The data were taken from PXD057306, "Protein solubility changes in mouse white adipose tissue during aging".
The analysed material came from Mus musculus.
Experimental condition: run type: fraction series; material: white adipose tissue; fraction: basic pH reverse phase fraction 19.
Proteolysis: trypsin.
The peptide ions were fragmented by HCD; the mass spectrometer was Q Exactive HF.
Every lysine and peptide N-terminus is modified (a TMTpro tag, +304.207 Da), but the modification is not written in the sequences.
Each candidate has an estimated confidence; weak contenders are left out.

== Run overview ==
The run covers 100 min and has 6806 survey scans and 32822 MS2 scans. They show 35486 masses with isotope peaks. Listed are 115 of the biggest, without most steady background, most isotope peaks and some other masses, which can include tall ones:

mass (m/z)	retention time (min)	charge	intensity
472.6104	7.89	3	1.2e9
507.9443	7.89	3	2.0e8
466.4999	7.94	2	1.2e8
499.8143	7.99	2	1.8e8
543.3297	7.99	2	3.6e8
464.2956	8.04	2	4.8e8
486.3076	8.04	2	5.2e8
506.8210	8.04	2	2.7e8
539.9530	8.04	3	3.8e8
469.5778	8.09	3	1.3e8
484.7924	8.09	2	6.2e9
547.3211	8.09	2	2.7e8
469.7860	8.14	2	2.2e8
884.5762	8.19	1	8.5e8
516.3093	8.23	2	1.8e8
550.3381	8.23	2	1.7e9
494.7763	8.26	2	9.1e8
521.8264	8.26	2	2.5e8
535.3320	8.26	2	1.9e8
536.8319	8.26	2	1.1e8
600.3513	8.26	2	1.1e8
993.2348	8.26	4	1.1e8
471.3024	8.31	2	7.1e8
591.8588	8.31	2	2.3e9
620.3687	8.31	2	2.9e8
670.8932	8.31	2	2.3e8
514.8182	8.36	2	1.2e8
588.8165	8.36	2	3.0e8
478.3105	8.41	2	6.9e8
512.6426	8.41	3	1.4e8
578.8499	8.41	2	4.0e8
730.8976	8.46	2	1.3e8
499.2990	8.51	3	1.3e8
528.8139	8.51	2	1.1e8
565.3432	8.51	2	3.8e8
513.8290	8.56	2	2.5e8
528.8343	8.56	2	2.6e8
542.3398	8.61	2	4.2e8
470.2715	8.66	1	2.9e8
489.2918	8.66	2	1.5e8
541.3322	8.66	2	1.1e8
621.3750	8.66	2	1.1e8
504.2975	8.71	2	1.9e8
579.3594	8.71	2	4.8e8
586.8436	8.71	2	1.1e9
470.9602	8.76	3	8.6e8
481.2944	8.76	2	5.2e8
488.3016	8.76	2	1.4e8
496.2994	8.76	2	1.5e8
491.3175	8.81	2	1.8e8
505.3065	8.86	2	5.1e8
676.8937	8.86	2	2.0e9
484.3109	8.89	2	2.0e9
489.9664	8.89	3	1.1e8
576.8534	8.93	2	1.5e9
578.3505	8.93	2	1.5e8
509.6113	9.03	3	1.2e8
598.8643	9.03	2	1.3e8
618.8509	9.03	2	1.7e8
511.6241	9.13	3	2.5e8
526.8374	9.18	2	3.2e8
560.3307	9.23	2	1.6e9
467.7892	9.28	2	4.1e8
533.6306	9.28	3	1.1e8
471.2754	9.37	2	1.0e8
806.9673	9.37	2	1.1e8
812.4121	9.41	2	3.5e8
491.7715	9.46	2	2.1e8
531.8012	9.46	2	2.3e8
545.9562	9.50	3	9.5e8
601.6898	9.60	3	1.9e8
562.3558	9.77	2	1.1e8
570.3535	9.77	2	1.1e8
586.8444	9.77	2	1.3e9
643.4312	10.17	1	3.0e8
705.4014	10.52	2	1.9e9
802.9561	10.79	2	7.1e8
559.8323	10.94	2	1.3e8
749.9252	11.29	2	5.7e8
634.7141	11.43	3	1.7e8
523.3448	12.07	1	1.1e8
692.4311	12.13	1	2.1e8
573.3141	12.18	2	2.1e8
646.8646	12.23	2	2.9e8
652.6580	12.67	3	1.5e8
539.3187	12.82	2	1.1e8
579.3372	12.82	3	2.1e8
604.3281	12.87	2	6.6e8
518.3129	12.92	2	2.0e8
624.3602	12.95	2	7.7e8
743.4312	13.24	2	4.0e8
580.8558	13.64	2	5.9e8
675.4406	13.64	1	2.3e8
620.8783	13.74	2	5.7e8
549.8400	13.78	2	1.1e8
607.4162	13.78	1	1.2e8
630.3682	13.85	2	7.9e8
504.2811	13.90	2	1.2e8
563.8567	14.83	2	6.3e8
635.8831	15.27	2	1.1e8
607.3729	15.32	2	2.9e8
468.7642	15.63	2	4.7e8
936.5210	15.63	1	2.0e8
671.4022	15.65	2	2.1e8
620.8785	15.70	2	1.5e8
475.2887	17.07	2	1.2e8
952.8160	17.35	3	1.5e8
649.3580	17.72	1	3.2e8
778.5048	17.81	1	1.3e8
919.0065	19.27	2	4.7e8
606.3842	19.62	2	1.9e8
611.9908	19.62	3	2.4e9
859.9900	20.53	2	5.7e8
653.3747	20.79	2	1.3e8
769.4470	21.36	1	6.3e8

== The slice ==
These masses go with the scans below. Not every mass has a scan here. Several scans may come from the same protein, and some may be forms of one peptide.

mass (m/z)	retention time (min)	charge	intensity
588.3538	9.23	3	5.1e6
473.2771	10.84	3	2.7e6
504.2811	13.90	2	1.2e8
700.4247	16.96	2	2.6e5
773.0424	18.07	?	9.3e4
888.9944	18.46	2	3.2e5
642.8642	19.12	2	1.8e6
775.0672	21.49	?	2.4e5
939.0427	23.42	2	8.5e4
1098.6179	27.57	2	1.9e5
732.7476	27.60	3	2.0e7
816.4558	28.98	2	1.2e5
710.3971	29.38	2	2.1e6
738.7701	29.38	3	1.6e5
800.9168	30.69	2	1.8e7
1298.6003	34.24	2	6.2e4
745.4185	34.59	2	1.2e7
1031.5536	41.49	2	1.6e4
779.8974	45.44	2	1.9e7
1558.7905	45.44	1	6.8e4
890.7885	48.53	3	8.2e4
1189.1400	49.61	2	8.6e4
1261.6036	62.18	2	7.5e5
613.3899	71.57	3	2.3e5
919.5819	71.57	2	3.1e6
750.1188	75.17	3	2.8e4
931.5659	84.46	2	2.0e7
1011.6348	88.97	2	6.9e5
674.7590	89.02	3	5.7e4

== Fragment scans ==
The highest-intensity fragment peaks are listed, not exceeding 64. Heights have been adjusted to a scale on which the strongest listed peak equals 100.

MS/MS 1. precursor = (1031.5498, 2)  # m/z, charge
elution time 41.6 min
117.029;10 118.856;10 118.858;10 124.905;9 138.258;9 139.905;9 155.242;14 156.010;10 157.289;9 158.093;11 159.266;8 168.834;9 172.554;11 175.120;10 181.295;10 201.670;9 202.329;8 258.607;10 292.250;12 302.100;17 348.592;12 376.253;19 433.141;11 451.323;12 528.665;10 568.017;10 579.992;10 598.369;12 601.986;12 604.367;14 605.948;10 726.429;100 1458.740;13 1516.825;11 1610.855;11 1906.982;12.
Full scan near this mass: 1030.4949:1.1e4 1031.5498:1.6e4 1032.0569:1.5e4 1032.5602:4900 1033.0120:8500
Match: AVEVDQQFDGAPVQVR (probable)
From: Advillin (Avil, O88398)
Peak annotations: 158.093 y1-NH3; 175.120 y1; 376.253 b1; 598.369 y5; 604.367 b3; 726.429 y7; 1458.740 y13

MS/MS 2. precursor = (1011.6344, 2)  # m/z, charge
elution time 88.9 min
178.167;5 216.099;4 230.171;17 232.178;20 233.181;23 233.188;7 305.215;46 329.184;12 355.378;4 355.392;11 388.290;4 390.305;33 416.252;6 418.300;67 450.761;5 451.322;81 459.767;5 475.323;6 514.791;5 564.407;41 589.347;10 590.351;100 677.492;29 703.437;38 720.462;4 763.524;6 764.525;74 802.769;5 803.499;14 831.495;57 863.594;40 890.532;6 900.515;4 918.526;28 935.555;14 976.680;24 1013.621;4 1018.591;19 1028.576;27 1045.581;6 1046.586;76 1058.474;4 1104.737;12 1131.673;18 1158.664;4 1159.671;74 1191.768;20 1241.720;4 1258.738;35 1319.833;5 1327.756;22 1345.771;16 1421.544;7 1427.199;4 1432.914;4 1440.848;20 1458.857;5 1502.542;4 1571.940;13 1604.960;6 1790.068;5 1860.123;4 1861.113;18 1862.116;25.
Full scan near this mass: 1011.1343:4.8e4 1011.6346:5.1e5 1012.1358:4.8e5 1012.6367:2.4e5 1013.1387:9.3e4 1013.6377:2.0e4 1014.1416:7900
Match: IGDLQSQIVSLLK (confident)
From: Collagen alpha-3(VI) chain (Col6a3, E9PWQ3)
Peak annotations: 216.099 internal-QS; 305.215 tag ion; 329.184 internal-LQS; 390.305 a1; 418.300 b1; 451.322 y1; 475.323 b2; 564.407 y2; 590.351 b3; 677.492 y3; 703.437 b4; 764.525 y4; 803.499 a5; 831.495 b5; 863.594 y5; 890.532 a6; 900.515 b6-H2O; 918.526 b6; 976.680 y6; 1018.591 a7; 1028.576 b7-H2O; 1046.586 b7; 1104.737 y7; 1131.673 a8; 1159.671 b8; 1191.768 y8; 1241.720 b9-NH3; 1258.738 b9; 1319.833 y9; 1327.756 b10-H2O; 1345.771 b10; 1432.914 y10; 1440.848 b11-H2O; 1458.857 b11; 1571.940 b12; 1604.960 y12

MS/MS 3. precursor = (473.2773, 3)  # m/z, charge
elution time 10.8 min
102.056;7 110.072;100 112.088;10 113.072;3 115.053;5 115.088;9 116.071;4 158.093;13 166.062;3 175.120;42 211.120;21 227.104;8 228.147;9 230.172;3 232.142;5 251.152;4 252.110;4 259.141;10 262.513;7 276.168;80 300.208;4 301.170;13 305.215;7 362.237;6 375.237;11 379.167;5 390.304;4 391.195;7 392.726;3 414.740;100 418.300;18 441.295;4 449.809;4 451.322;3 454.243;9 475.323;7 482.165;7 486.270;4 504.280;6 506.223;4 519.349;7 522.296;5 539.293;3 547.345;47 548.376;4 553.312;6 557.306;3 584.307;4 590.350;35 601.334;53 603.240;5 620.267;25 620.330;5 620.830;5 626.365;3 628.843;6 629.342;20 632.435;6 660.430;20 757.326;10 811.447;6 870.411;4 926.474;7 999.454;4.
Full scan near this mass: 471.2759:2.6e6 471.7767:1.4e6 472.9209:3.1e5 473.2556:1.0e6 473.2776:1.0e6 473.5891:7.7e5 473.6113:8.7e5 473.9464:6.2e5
Match: GLDARPEVTR (confident)
From: Cadherin-1 (Cdh1, P09803)
Peak annotations: 102.056 imm. E; 112.088 imm. R-NH3; 158.093 y1-NH3; 175.120 y1; 227.104 internal-PE; 228.147 internal-AR; 259.141 y2-NH3; 276.168 y2; 301.170 y5^2; 305.215 tag ion; 362.237 b1; 375.237 y3; 414.740 y7^2; 454.243 internal-ARPE; 475.323 b2; 486.270 y4-H2O; 504.280 y4; 522.296 b7^2; 584.307 y5-NH3; 590.350 b3; 601.334 y5; 811.447 y7-NH3; 926.474 y8-NH3

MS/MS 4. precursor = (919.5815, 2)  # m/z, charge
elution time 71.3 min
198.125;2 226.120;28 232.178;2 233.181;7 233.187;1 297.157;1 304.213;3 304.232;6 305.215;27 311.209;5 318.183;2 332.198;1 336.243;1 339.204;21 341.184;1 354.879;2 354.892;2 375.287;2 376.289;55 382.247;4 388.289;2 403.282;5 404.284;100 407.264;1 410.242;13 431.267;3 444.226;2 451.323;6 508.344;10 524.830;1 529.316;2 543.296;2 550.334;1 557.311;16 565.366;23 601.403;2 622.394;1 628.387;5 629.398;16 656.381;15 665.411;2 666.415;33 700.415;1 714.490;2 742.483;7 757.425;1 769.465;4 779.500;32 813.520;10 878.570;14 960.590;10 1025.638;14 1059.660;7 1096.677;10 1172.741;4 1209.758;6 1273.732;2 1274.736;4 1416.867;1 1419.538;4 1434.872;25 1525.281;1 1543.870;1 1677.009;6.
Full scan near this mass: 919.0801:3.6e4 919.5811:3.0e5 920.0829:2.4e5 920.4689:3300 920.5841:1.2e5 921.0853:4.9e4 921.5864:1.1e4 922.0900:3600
Match: VPQIAFVITGGK (confident)
From: Collagen alpha-3(VI) chain (Col6a3, E9PWQ3)
Peak annotations: 198.125 internal-PQ-CO; 226.120 internal-PQ; 305.215 tag ion; 318.183 internal-AFV; 332.198 internal-IAF; 339.204 internal-PQI; 376.289 a1; 404.284 b1; 410.242 internal-PQIA; 431.267 internal-IAFV; 451.323 y1; 508.344 y2; 557.311 internal-PQIAF; 565.366 y3; 601.403 a3; 629.398 b3; 656.381 internal-PQIAFV; 666.415 y4; 714.490 a4; 742.483 b4; 779.500 y5; 813.520 b5; 878.570 y6; 960.590 b6; 1025.638 y7; 1059.660 b7; 1096.677 y8; 1172.741 b8; 1209.758 y9; 1416.867 y11-H2O; 1434.872 y11

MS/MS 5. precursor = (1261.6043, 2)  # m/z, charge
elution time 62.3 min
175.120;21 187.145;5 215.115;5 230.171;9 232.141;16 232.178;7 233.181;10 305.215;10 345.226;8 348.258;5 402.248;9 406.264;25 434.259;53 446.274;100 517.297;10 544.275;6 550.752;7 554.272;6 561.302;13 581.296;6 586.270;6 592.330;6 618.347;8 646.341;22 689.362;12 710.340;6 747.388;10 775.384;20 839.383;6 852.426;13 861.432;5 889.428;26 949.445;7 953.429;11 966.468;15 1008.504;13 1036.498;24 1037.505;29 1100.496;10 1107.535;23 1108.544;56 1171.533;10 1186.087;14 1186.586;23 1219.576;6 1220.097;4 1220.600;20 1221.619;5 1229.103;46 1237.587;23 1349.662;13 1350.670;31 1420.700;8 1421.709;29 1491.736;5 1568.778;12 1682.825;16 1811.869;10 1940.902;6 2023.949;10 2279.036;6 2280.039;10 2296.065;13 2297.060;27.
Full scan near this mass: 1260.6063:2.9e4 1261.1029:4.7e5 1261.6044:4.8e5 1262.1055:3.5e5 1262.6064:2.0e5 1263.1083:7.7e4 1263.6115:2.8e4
Match: EM(+15.99)EENFALEAANYQDTIGR isolated at M+1 (probable)
From: Vimentin (Vim, P20152)
Peak annotations: 175.120 y1; 215.115 y2-NH3; 232.141 y2; 305.215 tag ion; 345.226 y3; 406.264 a1; 434.259 b1; 446.274 y4; 517.297 b2-CH4SO; 544.275 y5-NH3; 561.302 y5; 581.296 b2; 646.341 b3-CH4SO; 689.362 y6; 710.340 b3; 775.384 b4-CH4SO; 839.383 b4; 852.426 y7; 889.428 b5-CH4SO; 949.445 y8-NH3; 953.429 b5; 966.468 y8; 1036.498 b6-CH4SO; 1037.505 y9; 1100.496 b6; 1107.535 b7-CH4SO; 1108.544 y10; 1171.533 b7; 1219.576 y11-H2O; 1229.103 parent-CH4SO^2; 1237.587 y11; 1349.662 b9-CH4SO; 1350.670 y12; 1420.700 b10-CH4SO; 1421.709 y13; 1491.736 b11-CH4SO; 1568.778 y14; 1682.825 y15; 1811.869 y16; 1940.902 y17; 2023.949 y18-CH4SO

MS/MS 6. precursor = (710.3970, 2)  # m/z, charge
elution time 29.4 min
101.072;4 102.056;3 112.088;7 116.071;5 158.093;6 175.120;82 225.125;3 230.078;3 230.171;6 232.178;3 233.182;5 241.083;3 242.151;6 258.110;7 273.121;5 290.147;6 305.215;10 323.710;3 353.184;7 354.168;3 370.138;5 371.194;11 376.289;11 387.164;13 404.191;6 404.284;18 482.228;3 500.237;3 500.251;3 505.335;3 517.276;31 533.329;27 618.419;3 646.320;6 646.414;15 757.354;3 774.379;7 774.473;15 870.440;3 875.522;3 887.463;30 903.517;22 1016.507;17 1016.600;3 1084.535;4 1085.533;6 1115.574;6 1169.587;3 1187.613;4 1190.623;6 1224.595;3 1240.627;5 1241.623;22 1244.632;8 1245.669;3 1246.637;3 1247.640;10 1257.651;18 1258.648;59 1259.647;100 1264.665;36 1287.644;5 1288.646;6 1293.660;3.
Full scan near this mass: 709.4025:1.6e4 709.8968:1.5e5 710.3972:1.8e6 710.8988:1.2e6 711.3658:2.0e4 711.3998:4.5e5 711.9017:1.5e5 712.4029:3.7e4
Match: VELQELNDR (confident)
From: Vimentin (Vim, P20152) (or a close relative)
Peak annotations: 101.072 imm. Q; 102.056 imm. E; 112.088 imm. R-NH3; 158.093 y1-NH3; 175.120 y1; 230.078 internal-ND; 242.151 internal-LQ; 258.110 internal-QE; 273.121 y2-NH3; 290.147 y2; 305.215 tag ion; 353.184 internal-ELQ-H2O; 371.194 internal-ELQ; 376.289 a1; 387.164 y3-NH3; 404.191 y3; 404.284 b1; 500.237 internal-ELQE; 500.251 y4-NH3; 505.335 a2; 517.276 y4; 533.329 b2; 618.419 a3; 646.320 y5; 646.414 b3; 757.354 y6-NH3; 774.379 y6; 774.473 b4; 870.440 y7-NH3; 875.522 a5; 887.463 y7; 903.517 b5; 1016.507 y8; 1016.600 b6; 1245.669 b8

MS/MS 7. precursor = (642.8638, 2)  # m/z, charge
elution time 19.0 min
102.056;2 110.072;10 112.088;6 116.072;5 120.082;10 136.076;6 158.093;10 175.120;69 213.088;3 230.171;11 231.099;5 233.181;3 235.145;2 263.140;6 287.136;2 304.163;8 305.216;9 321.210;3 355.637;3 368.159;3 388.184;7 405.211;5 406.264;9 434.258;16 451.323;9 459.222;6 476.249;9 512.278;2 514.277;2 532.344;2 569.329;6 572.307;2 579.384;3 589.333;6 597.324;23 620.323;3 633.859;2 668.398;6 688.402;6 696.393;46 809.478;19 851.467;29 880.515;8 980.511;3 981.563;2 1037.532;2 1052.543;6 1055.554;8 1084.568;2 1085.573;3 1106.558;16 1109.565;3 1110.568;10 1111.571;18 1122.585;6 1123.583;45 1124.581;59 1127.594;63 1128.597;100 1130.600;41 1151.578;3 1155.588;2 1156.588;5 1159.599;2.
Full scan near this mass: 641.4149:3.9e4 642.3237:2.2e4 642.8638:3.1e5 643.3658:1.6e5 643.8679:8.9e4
Match: EYVIATER (confident)
From: Lactotransferrin (Ltf, P08071)
Peak annotations: 102.056 imm. E; 112.088 imm. R-NH3; 136.076 imm. Y; 158.093 y1-NH3; 175.120 y1; 287.136 y2-NH3; 304.163 y2; 305.216 tag ion; 388.184 y3-NH3; 405.211 y3; 406.264 a1; 434.258 b1; 459.222 y4-NH3; 476.249 y4; 569.329 a2; 572.307 y5-NH3; 589.333 y5; 597.324 b2; 633.859 parent-H2O^2; 668.398 a3; 688.402 y6; 696.393 b3; 809.478 b4; 851.467 y7; 880.515 b5; 981.563 b6

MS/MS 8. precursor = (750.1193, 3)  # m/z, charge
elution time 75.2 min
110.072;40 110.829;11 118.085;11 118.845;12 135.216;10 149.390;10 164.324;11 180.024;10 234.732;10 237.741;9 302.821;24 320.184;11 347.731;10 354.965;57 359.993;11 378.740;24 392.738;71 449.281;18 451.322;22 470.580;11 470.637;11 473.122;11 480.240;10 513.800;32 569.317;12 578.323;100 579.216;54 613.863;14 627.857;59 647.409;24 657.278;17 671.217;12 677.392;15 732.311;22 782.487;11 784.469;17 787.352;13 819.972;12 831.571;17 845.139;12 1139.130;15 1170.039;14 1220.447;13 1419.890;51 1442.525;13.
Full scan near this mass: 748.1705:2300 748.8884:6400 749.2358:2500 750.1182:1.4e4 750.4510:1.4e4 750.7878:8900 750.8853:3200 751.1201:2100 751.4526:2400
Match: ALTGHLEEVVLAM(+15.99)LK (confident)
From: Annexin A1 (Anxa1, P10107)
Peak annotations: 110.072 imm. H; 392.738 b5^2; 449.281 b6^2; 451.322 y1; 513.800 b7^2; 569.317 b8-H2O^2; 578.323 b8^2; 627.857 b9^2; 647.409 b4; 677.392 b10^2; 782.487 y4; 784.469 b5; 831.571 y5-CH4SO

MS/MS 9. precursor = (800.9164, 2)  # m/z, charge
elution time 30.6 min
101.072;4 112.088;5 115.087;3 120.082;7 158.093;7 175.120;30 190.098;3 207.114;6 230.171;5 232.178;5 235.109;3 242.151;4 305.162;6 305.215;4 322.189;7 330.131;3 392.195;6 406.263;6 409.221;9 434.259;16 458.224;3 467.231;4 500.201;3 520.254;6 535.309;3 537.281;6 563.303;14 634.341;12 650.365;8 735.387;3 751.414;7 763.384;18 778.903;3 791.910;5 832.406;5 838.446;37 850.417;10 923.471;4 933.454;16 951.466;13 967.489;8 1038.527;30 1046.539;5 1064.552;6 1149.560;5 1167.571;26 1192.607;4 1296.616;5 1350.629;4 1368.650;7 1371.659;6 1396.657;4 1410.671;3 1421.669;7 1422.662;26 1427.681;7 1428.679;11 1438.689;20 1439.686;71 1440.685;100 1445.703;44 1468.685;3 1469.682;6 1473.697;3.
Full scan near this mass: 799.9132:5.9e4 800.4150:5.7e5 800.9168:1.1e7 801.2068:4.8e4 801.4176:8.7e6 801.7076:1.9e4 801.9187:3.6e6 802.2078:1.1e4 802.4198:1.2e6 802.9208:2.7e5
Match: EEAESTLQSFR (confident)
From: Vimentin (Vim, P20152)
Peak annotations: 101.072 imm. Q; 112.088 imm. R-NH3; 120.082 imm. F; 158.093 y1-NH3; 175.120 y1; 207.114 internal-SF-CO; 235.109 internal-SF; 242.151 internal-LQ; 305.162 y2-NH3; 305.215 tag ion; 322.189 y2; 330.131 internal-EAE; 392.195 y3-NH3; 406.263 a1; 409.221 y3; 434.259 b1; 520.254 y4-NH3; 535.309 a2; 537.281 y4; 563.303 b2; 634.341 b3; 650.365 y5; 735.387 a4; 751.414 y6; 763.384 b4; 791.910 parent-H2O^2; 832.406 b5-H2O; 838.446 y7; 850.417 b5; 923.471 a6; 933.454 b6-H2O; 951.466 b6; 967.489 y8; 1038.527 y9; 1046.539 b7-H2O; 1064.552 b7; 1149.560 y10-H2O; 1167.571 y10; 1192.607 b8

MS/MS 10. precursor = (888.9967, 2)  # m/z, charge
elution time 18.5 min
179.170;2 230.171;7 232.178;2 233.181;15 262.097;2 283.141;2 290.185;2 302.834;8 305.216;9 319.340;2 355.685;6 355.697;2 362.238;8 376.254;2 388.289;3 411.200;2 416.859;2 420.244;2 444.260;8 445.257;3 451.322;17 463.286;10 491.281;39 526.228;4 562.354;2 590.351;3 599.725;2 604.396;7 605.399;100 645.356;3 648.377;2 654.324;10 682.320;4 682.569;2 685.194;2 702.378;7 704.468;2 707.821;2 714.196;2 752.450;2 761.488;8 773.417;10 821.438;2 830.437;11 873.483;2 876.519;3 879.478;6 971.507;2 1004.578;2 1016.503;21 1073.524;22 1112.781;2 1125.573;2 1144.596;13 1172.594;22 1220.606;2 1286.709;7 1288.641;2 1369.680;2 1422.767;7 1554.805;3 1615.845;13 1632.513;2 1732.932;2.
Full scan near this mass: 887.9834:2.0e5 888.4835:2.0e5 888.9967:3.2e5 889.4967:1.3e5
Match: GEPGGAGADGVPGK (confident)
From: Collagen alpha-1(III) chain (Col3a1, P08121)
Peak annotations: 283.141 internal-PGGA; 305.216 tag ion; 362.238 b1; 411.200 internal-PGGAGA; 451.322 y1; 463.286 a2; 491.281 b2; 605.399 y3; 645.356 b4; 702.378 b5; 704.468 y4; 761.488 y5; 773.417 b6; 830.437 b7; 876.519 y6; 1004.578 y8; 1016.503 b9; 1073.524 b10; 1144.596 a11; 1172.594 b11; 1286.709 y12

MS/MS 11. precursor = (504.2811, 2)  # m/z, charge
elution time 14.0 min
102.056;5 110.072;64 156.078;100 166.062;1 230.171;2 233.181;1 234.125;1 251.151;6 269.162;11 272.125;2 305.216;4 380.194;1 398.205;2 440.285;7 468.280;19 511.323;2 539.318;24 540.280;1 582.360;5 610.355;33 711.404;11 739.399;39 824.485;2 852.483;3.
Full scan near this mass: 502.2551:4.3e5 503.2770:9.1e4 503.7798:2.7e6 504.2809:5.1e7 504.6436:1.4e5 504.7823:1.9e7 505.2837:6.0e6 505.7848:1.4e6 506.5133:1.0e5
Match: FSAPAGPG (unlikely)
From: Bromodomain-containing protein 8 (Brd8, D3YZC8), if the peptide is right
Peak annotations: 305.216 tag ion; 398.205 y5; 511.323 a2; 539.318 b2; 582.360 a3; 610.355 b3

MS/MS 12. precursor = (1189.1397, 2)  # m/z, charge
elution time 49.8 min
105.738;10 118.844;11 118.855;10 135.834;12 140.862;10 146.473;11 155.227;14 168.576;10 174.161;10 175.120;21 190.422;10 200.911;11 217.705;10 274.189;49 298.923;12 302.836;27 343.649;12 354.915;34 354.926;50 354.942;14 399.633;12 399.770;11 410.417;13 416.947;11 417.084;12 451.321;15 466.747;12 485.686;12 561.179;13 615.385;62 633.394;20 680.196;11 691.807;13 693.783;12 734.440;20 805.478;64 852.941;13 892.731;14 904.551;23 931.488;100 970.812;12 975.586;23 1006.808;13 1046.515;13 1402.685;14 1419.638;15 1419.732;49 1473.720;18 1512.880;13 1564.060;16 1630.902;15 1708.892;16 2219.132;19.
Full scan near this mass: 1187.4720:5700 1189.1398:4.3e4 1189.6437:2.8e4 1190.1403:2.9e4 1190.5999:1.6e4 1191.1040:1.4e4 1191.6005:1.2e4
Match: GTGLTAVAVQEDNSDVIEVR (confident)
From: Sushi domain-containing protein 2 (Susd2, Q9DBX3)
Peak annotations: 175.120 y1; 274.189 y2; 615.385 y5; 633.394 b4; 734.440 b5; 805.478 b6; 904.551 b7; 931.488 y8; 975.586 b8; 1046.515 y9; 1402.685 y12; 1473.720 y13

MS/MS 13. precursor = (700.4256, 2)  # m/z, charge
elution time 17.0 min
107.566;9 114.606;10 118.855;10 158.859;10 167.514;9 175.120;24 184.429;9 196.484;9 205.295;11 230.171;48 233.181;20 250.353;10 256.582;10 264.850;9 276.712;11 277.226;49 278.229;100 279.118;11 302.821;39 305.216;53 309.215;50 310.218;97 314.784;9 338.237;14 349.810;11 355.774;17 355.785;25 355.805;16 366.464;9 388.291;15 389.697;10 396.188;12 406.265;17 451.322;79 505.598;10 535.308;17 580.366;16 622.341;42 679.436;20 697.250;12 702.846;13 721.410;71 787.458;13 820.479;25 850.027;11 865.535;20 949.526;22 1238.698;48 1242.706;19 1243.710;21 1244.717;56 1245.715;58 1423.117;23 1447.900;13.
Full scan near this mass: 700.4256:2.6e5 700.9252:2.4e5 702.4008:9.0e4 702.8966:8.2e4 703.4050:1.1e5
Match: TESVVEK (confident)
From: Plexin-C1 (Plxnc1, Q9QZC2) (or a close relative)
Peak annotations: 305.216 tag ion; 406.265 b1; 451.322 y1; 535.308 b2; 580.366 y2; 622.341 b3; 679.436 y3; 721.410 b4; 820.479 b5; 865.535 y5; 949.526 b6

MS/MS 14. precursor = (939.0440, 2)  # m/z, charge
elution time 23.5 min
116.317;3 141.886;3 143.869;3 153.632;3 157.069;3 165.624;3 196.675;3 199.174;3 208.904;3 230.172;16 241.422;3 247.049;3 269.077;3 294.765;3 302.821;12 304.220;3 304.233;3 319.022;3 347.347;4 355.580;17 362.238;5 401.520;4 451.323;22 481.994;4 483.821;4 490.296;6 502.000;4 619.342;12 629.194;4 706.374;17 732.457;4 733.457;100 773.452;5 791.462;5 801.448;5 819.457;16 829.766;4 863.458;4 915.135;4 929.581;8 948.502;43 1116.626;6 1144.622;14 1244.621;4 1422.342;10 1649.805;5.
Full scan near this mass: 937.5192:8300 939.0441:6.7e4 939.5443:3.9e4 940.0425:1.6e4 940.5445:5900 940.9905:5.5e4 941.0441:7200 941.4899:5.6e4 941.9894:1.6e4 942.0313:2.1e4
Match: GQESIEPVPGQK (confident)
From: Translation initiation factor eIF2B subunit gamma (Eif2b3, B1AUN2)
Peak annotations: 362.238 b1; 451.323 y1; 490.296 b2; 619.342 b3; 706.374 b4; 733.457 y4; 791.462 a5; 801.448 b5-H2O; 819.457 b5; 929.581 y6; 948.502 b6; 1116.626 a8; 1144.622 b8

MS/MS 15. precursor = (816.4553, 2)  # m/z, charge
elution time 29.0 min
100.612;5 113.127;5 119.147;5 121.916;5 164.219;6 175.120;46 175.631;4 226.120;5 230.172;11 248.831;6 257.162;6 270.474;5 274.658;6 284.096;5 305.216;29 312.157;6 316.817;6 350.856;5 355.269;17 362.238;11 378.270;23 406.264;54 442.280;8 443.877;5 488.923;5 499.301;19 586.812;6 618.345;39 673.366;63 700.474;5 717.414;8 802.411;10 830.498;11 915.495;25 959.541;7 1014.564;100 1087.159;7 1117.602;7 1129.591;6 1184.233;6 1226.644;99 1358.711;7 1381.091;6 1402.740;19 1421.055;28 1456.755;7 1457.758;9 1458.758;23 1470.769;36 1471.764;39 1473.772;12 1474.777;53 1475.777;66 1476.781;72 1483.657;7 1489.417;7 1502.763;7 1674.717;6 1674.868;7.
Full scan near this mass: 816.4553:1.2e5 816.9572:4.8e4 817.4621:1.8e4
Match: TPDVLESSGPAVR (confident)
From: Ribosomal protein S6 kinase alpha-4 (Rps6ka4, Q9Z2B9)
Peak annotations: 175.120 y1; 226.120 internal-GPA; 257.162 y2-NH3; 305.216 tag ion; 312.157 internal-PDV; 378.270 a1; 406.264 b1; 442.280 y4; 499.301 y5; 618.345 b3; 673.366 y7; 717.414 b4; 802.411 y8; 830.498 b5; 915.495 y9; 959.541 b6; 1014.564 y10; 1129.591 y11; 1226.644 y12; 1358.711 b11

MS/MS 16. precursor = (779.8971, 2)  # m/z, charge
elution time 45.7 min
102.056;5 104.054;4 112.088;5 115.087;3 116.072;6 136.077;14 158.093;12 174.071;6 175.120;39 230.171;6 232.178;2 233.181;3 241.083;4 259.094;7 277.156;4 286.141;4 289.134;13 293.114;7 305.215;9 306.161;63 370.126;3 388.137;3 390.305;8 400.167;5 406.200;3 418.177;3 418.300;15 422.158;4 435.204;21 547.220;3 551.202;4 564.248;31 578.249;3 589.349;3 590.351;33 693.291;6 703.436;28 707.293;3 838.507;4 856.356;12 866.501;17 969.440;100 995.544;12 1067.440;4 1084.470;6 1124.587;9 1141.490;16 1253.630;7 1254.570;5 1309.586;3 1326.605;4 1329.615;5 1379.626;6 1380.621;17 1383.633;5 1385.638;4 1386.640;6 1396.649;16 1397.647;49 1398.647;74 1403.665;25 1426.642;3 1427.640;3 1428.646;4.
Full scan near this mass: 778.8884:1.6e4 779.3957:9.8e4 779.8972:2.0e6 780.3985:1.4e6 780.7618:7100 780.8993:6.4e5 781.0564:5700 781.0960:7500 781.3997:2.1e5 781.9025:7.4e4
Match: LGDLYEEEMR (confident)
From: Vimentin (Vim, P20152)
Peak annotations: 102.056 imm. E; 104.054 imm. M; 112.088 imm. R-NH3; 136.077 imm. Y; 158.093 y1-NH3; 175.120 y1; 241.083 internal-EE-H2O; 259.094 internal-EE; 277.156 internal-LY; 286.141 internal-GDL; 289.134 y2-NH3; 293.114 internal-YE; 305.215 tag ion; 306.161 y2; 370.126 internal-EEE-H2O; 388.137 internal-EEE; 390.305 a1; 406.200 internal-LYE; 418.177 y3-NH3; 418.300 b1; 422.158 internal-YEE; 435.204 y3; 547.220 y4-NH3; 551.202 internal-YEEE; 564.248 y4; 590.351 b3; 693.291 y5; 703.436 b4; 838.507 a5; 856.356 y6; 866.501 b5; 969.440 y7; 995.544 b6; 1067.440 y8-NH3; 1084.470 y8; 1124.587 b7; 1141.490 y9; 1253.630 b8

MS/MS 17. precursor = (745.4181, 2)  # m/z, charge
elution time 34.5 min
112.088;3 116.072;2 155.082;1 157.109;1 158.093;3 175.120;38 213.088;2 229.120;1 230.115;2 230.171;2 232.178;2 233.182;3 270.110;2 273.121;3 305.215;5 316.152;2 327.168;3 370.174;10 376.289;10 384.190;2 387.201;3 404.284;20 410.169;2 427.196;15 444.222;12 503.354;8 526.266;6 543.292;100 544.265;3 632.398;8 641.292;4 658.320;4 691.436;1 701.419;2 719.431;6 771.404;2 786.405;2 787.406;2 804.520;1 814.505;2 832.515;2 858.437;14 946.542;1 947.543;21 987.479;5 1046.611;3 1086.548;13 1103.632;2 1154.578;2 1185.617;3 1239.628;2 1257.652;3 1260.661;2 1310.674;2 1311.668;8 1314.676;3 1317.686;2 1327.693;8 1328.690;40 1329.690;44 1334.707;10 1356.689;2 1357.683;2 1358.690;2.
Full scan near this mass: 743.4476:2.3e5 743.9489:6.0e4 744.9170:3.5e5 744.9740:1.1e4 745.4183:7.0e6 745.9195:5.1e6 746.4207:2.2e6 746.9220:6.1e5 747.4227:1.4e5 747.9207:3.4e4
Match: VVESLDVGPDR (confident)
From: Collagen alpha-3(VI) chain (Col6a3, E9PWQ3)
Peak annotations: 112.088 imm. R-NH3; 155.082 internal-GP; 157.109 y1-H2O; 158.093 y1-NH3; 175.120 y1; 213.088 internal-PD; 229.120 internal-VE; 270.110 internal-GPD; 273.121 y2-NH3; 305.215 tag ion; 316.152 internal-VES; 370.174 y3-NH3; 376.289 a1; 387.201 y3; 404.284 b1; 427.196 y4-NH3; 444.222 y4; 503.354 b2; 526.266 y5-NH3; 543.292 y5; 632.398 b3; 641.292 y6-NH3; 658.320 y6; 691.436 a4; 701.419 b4-H2O; 719.431 b4; 771.404 y7; 804.520 a5; 814.505 b5-H2O; 832.515 b5; 858.437 y8; 947.543 b6; 987.479 y9; 1046.611 b7; 1086.548 y10; 1103.632 b8

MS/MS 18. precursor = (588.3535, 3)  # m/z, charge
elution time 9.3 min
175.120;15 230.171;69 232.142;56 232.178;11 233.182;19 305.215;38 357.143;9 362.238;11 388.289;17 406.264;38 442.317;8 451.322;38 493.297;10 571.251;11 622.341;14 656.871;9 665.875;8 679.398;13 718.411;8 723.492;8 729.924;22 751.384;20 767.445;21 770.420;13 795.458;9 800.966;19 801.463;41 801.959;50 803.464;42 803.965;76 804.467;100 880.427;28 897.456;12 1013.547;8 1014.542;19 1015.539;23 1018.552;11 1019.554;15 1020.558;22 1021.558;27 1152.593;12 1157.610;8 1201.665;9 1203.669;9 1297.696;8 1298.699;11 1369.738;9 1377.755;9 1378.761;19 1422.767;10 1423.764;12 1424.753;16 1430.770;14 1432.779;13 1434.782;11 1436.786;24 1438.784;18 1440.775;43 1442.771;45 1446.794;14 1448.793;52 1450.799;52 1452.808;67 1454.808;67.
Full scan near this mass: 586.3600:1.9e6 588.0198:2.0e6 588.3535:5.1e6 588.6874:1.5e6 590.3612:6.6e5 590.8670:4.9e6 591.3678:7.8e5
Match: TSEEEKK (probable)
From: Regulator of microtubule dynamics protein 1 (Rmdn1, Q9DCV4)
Peak annotations: 305.215 tag ion; 406.264 b1; 442.317 y2^2; 451.322 y1; 493.297 b2; 622.341 b3; 656.871 b6^2; 679.398 y6^2; 751.384 b4; 880.427 b5

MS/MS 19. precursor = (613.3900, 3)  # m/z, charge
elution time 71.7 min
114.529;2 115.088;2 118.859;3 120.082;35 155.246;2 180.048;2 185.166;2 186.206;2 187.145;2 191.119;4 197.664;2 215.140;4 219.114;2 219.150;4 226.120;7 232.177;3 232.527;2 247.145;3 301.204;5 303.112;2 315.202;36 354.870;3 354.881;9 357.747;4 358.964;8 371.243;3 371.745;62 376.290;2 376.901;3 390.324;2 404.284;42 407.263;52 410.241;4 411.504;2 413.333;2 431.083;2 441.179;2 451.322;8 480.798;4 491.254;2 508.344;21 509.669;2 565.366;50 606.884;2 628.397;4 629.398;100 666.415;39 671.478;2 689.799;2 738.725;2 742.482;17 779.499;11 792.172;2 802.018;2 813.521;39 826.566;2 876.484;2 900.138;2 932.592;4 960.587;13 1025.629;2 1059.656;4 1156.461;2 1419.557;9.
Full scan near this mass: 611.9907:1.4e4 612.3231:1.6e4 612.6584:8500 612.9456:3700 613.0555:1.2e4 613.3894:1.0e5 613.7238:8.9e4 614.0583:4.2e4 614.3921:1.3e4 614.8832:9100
The same neutral mass as scan 4, in a different charge state and at about the same time. The peaks in common include scan 4's b6, b7, y1, y2, y3, y4, y5 and y7.
Match: VPQIAFVITGGK (confident)
From: Collagen alpha-3(VI) chain (Col6a3, E9PWQ3)
Peak annotations: 120.082 imm. F; 187.145 internal-IT-CO; 191.119 internal-AF-CO; 215.140 internal-IT; 219.114 internal-AF; 219.150 internal-FV-CO; 226.120 internal-PQ; 247.145 internal-FV; 376.290 a1; 404.284 b1; 410.241 internal-PQIA; 451.322 y1; 508.344 y2; 565.366 y3; 629.398 b3; 666.415 y4; 742.482 b4; 779.499 y5; 813.521 b5; 932.592 a6; 960.587 b6; 1025.629 y7; 1059.656 b7

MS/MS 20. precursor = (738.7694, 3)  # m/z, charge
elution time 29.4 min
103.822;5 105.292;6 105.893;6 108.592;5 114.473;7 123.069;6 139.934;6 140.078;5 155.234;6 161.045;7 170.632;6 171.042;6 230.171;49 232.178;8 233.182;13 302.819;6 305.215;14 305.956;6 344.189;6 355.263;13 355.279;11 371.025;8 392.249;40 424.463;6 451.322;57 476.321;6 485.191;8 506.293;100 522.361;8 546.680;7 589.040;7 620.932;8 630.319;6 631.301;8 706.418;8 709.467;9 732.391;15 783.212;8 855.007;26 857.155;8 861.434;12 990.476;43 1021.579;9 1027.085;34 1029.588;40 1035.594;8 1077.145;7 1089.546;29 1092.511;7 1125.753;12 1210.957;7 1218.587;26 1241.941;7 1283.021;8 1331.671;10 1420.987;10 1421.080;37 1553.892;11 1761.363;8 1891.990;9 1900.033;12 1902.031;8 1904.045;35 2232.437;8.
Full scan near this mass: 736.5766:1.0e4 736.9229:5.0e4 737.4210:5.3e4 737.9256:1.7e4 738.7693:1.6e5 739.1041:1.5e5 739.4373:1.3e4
Match: SNPEEEVELKK (confident)
From: BAG family molecular chaperone regulator 1 (Bag1, Q60739)
Peak annotations: 305.215 tag ion; 392.249 b1; 451.322 y1; 485.191 internal-PEEE; 506.293 b2; 732.391 b4; 855.007 y9^2; 861.434 b5; 990.476 b6; 1089.546 b7; 1125.753 y4; 1218.587 b8; 1331.671 b9

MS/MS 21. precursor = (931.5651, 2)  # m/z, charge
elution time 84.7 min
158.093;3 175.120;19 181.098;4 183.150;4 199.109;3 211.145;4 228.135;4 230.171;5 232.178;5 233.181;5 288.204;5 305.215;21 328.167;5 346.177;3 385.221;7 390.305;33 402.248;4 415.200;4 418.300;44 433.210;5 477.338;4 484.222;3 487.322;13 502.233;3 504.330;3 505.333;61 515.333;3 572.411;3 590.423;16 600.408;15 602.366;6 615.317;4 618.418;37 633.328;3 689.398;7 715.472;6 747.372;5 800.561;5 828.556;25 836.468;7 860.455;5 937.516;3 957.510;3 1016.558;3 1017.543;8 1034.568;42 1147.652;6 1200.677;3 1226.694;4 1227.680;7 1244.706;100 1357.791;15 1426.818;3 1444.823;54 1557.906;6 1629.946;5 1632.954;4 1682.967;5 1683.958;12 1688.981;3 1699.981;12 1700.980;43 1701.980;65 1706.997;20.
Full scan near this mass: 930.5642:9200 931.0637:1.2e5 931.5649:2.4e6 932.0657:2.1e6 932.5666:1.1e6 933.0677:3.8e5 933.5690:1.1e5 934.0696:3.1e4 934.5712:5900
Match: ISLPLPTFSSLNLR (confident)
From: Vimentin (Vim, P20152)
Peak annotations: 158.093 y1-NH3; 175.120 y1; 181.098 internal-PT-H2O; 183.150 internal-LP-CO; 199.109 internal-PT; 211.145 internal-LP; 228.135 internal-LN; 288.204 y2; 305.215 tag ion; 328.167 internal-PTF-H2O; 346.177 internal-PTF; 385.221 y3-NH3; 390.305 a1; 402.248 y3; 418.300 b1; 433.210 internal-PTFS; 477.338 a2; 487.322 b2-H2O; 505.333 b2; 515.333 y4; 590.423 a3; 600.408 b3-H2O; 602.366 y5; 618.418 b3; 633.328 internal-PTFSSL; 689.398 y6; 715.472 b4; 800.561 a5; 828.556 b5; 836.468 y7; 937.516 y8; 1016.558 y9-H2O; 1017.543 y9-NH3; 1034.568 y9; 1147.652 y10; 1226.694 y11-H2O; 1227.680 y11-NH3; 1244.706 y11; 1357.791 y12; 1426.818 y13-H2O; 1444.823 y13; 1557.906 b12-NH3

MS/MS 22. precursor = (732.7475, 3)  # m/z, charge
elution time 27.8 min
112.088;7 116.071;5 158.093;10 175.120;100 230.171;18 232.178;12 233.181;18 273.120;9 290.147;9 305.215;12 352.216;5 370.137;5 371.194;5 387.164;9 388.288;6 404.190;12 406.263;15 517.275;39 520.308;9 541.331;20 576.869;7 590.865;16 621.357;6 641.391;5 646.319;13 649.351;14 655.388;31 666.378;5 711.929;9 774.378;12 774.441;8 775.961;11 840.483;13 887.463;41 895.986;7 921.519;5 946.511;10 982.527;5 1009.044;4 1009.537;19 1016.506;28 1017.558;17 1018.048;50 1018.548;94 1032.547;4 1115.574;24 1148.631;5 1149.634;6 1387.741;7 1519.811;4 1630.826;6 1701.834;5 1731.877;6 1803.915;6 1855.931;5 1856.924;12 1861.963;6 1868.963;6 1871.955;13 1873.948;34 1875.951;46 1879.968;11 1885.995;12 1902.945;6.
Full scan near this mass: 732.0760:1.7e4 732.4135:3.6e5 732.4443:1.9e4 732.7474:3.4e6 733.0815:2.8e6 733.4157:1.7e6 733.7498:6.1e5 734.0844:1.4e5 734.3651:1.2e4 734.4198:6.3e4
Against scan 6, the neutral mass is about 776.44 Da heavier. The peaks in common include that scan's y1, y2, y3, y4, y5, y6, y7 and y8.
Match: TNEKVELQELNDR (confident)
From: Vimentin (Vim, P20152) (or a close relative)
Peak annotations: 112.088 imm. R-NH3; 158.093 y1-NH3; 175.120 y1; 273.120 y2-NH3; 290.147 y2; 305.215 tag ion; 371.194 internal-ELQ; 387.164 y3-NH3; 404.190 y3; 406.263 b1; 517.275 y4; 520.308 b2; 541.331 b4^2; 590.865 b5^2; 621.357 a3; 646.319 y5; 649.351 b3; 655.388 b6^2; 711.929 b7^2; 774.378 y6; 774.441 y10^2; 775.961 b8^2; 840.483 b9^2; 887.463 y7; 895.986 y12^2; 1016.506 y8; 1115.574 y9

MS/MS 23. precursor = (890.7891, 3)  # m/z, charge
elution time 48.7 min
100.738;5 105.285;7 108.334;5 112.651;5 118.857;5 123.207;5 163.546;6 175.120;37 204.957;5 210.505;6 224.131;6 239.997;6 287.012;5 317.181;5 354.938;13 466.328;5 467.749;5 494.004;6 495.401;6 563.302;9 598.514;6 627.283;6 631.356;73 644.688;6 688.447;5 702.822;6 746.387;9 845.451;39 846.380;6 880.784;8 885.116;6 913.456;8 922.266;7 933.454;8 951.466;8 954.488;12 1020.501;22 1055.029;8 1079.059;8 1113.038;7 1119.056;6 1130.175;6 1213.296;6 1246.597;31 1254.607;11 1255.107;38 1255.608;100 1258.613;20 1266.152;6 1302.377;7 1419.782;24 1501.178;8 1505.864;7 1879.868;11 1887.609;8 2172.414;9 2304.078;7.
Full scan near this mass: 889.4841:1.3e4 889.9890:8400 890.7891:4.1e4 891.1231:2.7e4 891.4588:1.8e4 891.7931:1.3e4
Compared with scan 9, this peptide measures about 1069.53 Da heavier. Shared peaks include that scan's b2, b6 and y1.
Match: EEAESTLQSFRQDVDNASLAR (probable)
From: Vimentin (Vim, P20152)
Peak annotations: 175.120 y1; 563.302 b2; 631.356 y6; 746.387 y7; 845.451 y8; 885.116 parent-NH3^3; 913.456 b13^2; 933.454 b6-H2O; 951.466 b6; 954.488 y17^2; 1020.501 b15^2; 1113.038 b17^2; 1119.056 y20^2

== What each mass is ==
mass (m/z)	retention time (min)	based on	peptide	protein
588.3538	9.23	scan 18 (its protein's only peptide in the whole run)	TSEEEKK	Rmdn1 (rests on one peptide)
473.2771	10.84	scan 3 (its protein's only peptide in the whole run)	GLDARPEVTR	Cdh1 (rests on one peptide)
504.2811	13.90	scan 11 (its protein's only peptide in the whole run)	FSAPAGPG (only a guess)	Brd8, if the peptide is right (rests on one peptide)
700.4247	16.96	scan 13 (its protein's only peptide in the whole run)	TESVVEK	Plxnc1 (or a close relative) (rests on one peptide)
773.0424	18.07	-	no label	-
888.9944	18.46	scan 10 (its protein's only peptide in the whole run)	GEPGGAGADGVPGK	Col3a1 (rests on one peptide)
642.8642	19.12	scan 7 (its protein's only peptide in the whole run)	EYVIATER	Ltf (rests on one peptide)
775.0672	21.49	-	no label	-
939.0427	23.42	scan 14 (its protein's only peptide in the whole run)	GQESIEPVPGQK	Eif2b3 (rests on one peptide)
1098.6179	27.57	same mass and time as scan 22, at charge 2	TNEKVELQELNDR	Vim (or a close relative)
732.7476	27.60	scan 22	TNEKVELQELNDR	Vim (or a close relative)
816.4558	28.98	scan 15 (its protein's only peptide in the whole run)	TPDVLESSGPAVR	Rps6ka4 (rests on one peptide)
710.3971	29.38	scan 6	VELQELNDR	Vim (or a close relative)
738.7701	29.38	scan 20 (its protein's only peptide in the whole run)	SNPEEEVELKK	Bag1 (rests on one peptide)
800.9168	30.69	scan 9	EEAESTLQSFR	Vim
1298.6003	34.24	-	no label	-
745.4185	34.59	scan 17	VVESLDVGPDR	Col6a3
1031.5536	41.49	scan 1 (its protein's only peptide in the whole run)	AVEVDQQFDGAPVQVR	Avil (rests on one peptide)
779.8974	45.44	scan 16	LGDLYEEEMR	Vim
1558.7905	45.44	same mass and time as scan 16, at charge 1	LGDLYEEEMR	Vim
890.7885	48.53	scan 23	EEAESTLQSFRQDVDNASLAR	Vim
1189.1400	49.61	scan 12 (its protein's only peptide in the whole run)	GTGLTAVAVQEDNSDVIEVR	Susd2 (rests on one peptide)
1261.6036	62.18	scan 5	EM(+15.99)EENFALEAANYQDTIGR isolated at M+1	Vim
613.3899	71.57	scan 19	VPQIAFVITGGK	Col6a3
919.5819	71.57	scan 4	VPQIAFVITGGK	Col6a3
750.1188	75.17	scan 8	ALTGHLEEVVLAM(+15.99)LK	Anxa1
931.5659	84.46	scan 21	ISLPLPTFSSLNLR	Vim
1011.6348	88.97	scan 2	IGDLQSQIVSLLK	Col6a3
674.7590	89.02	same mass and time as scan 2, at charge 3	IGDLQSQIVSLLK	Col6a3

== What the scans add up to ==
- Scans 2, 4, 17 and 19: 3 peptides of Collagen alpha-3(VI) chain (Col6a3, E9PWQ3). These scans cover residues 1001-1013, 1051-1061 and 1740-1751 of its 3284 residues.
- Scans 5, 6, 9, 16, 21, 22 and 23: 7 peptides of Vimentin (Vim, P20152). These scans cover residues 101-113, 146-155, 197-217, 346-364 and 411-424 of its 466 residues. 2 of the peptides could also come from a close relative.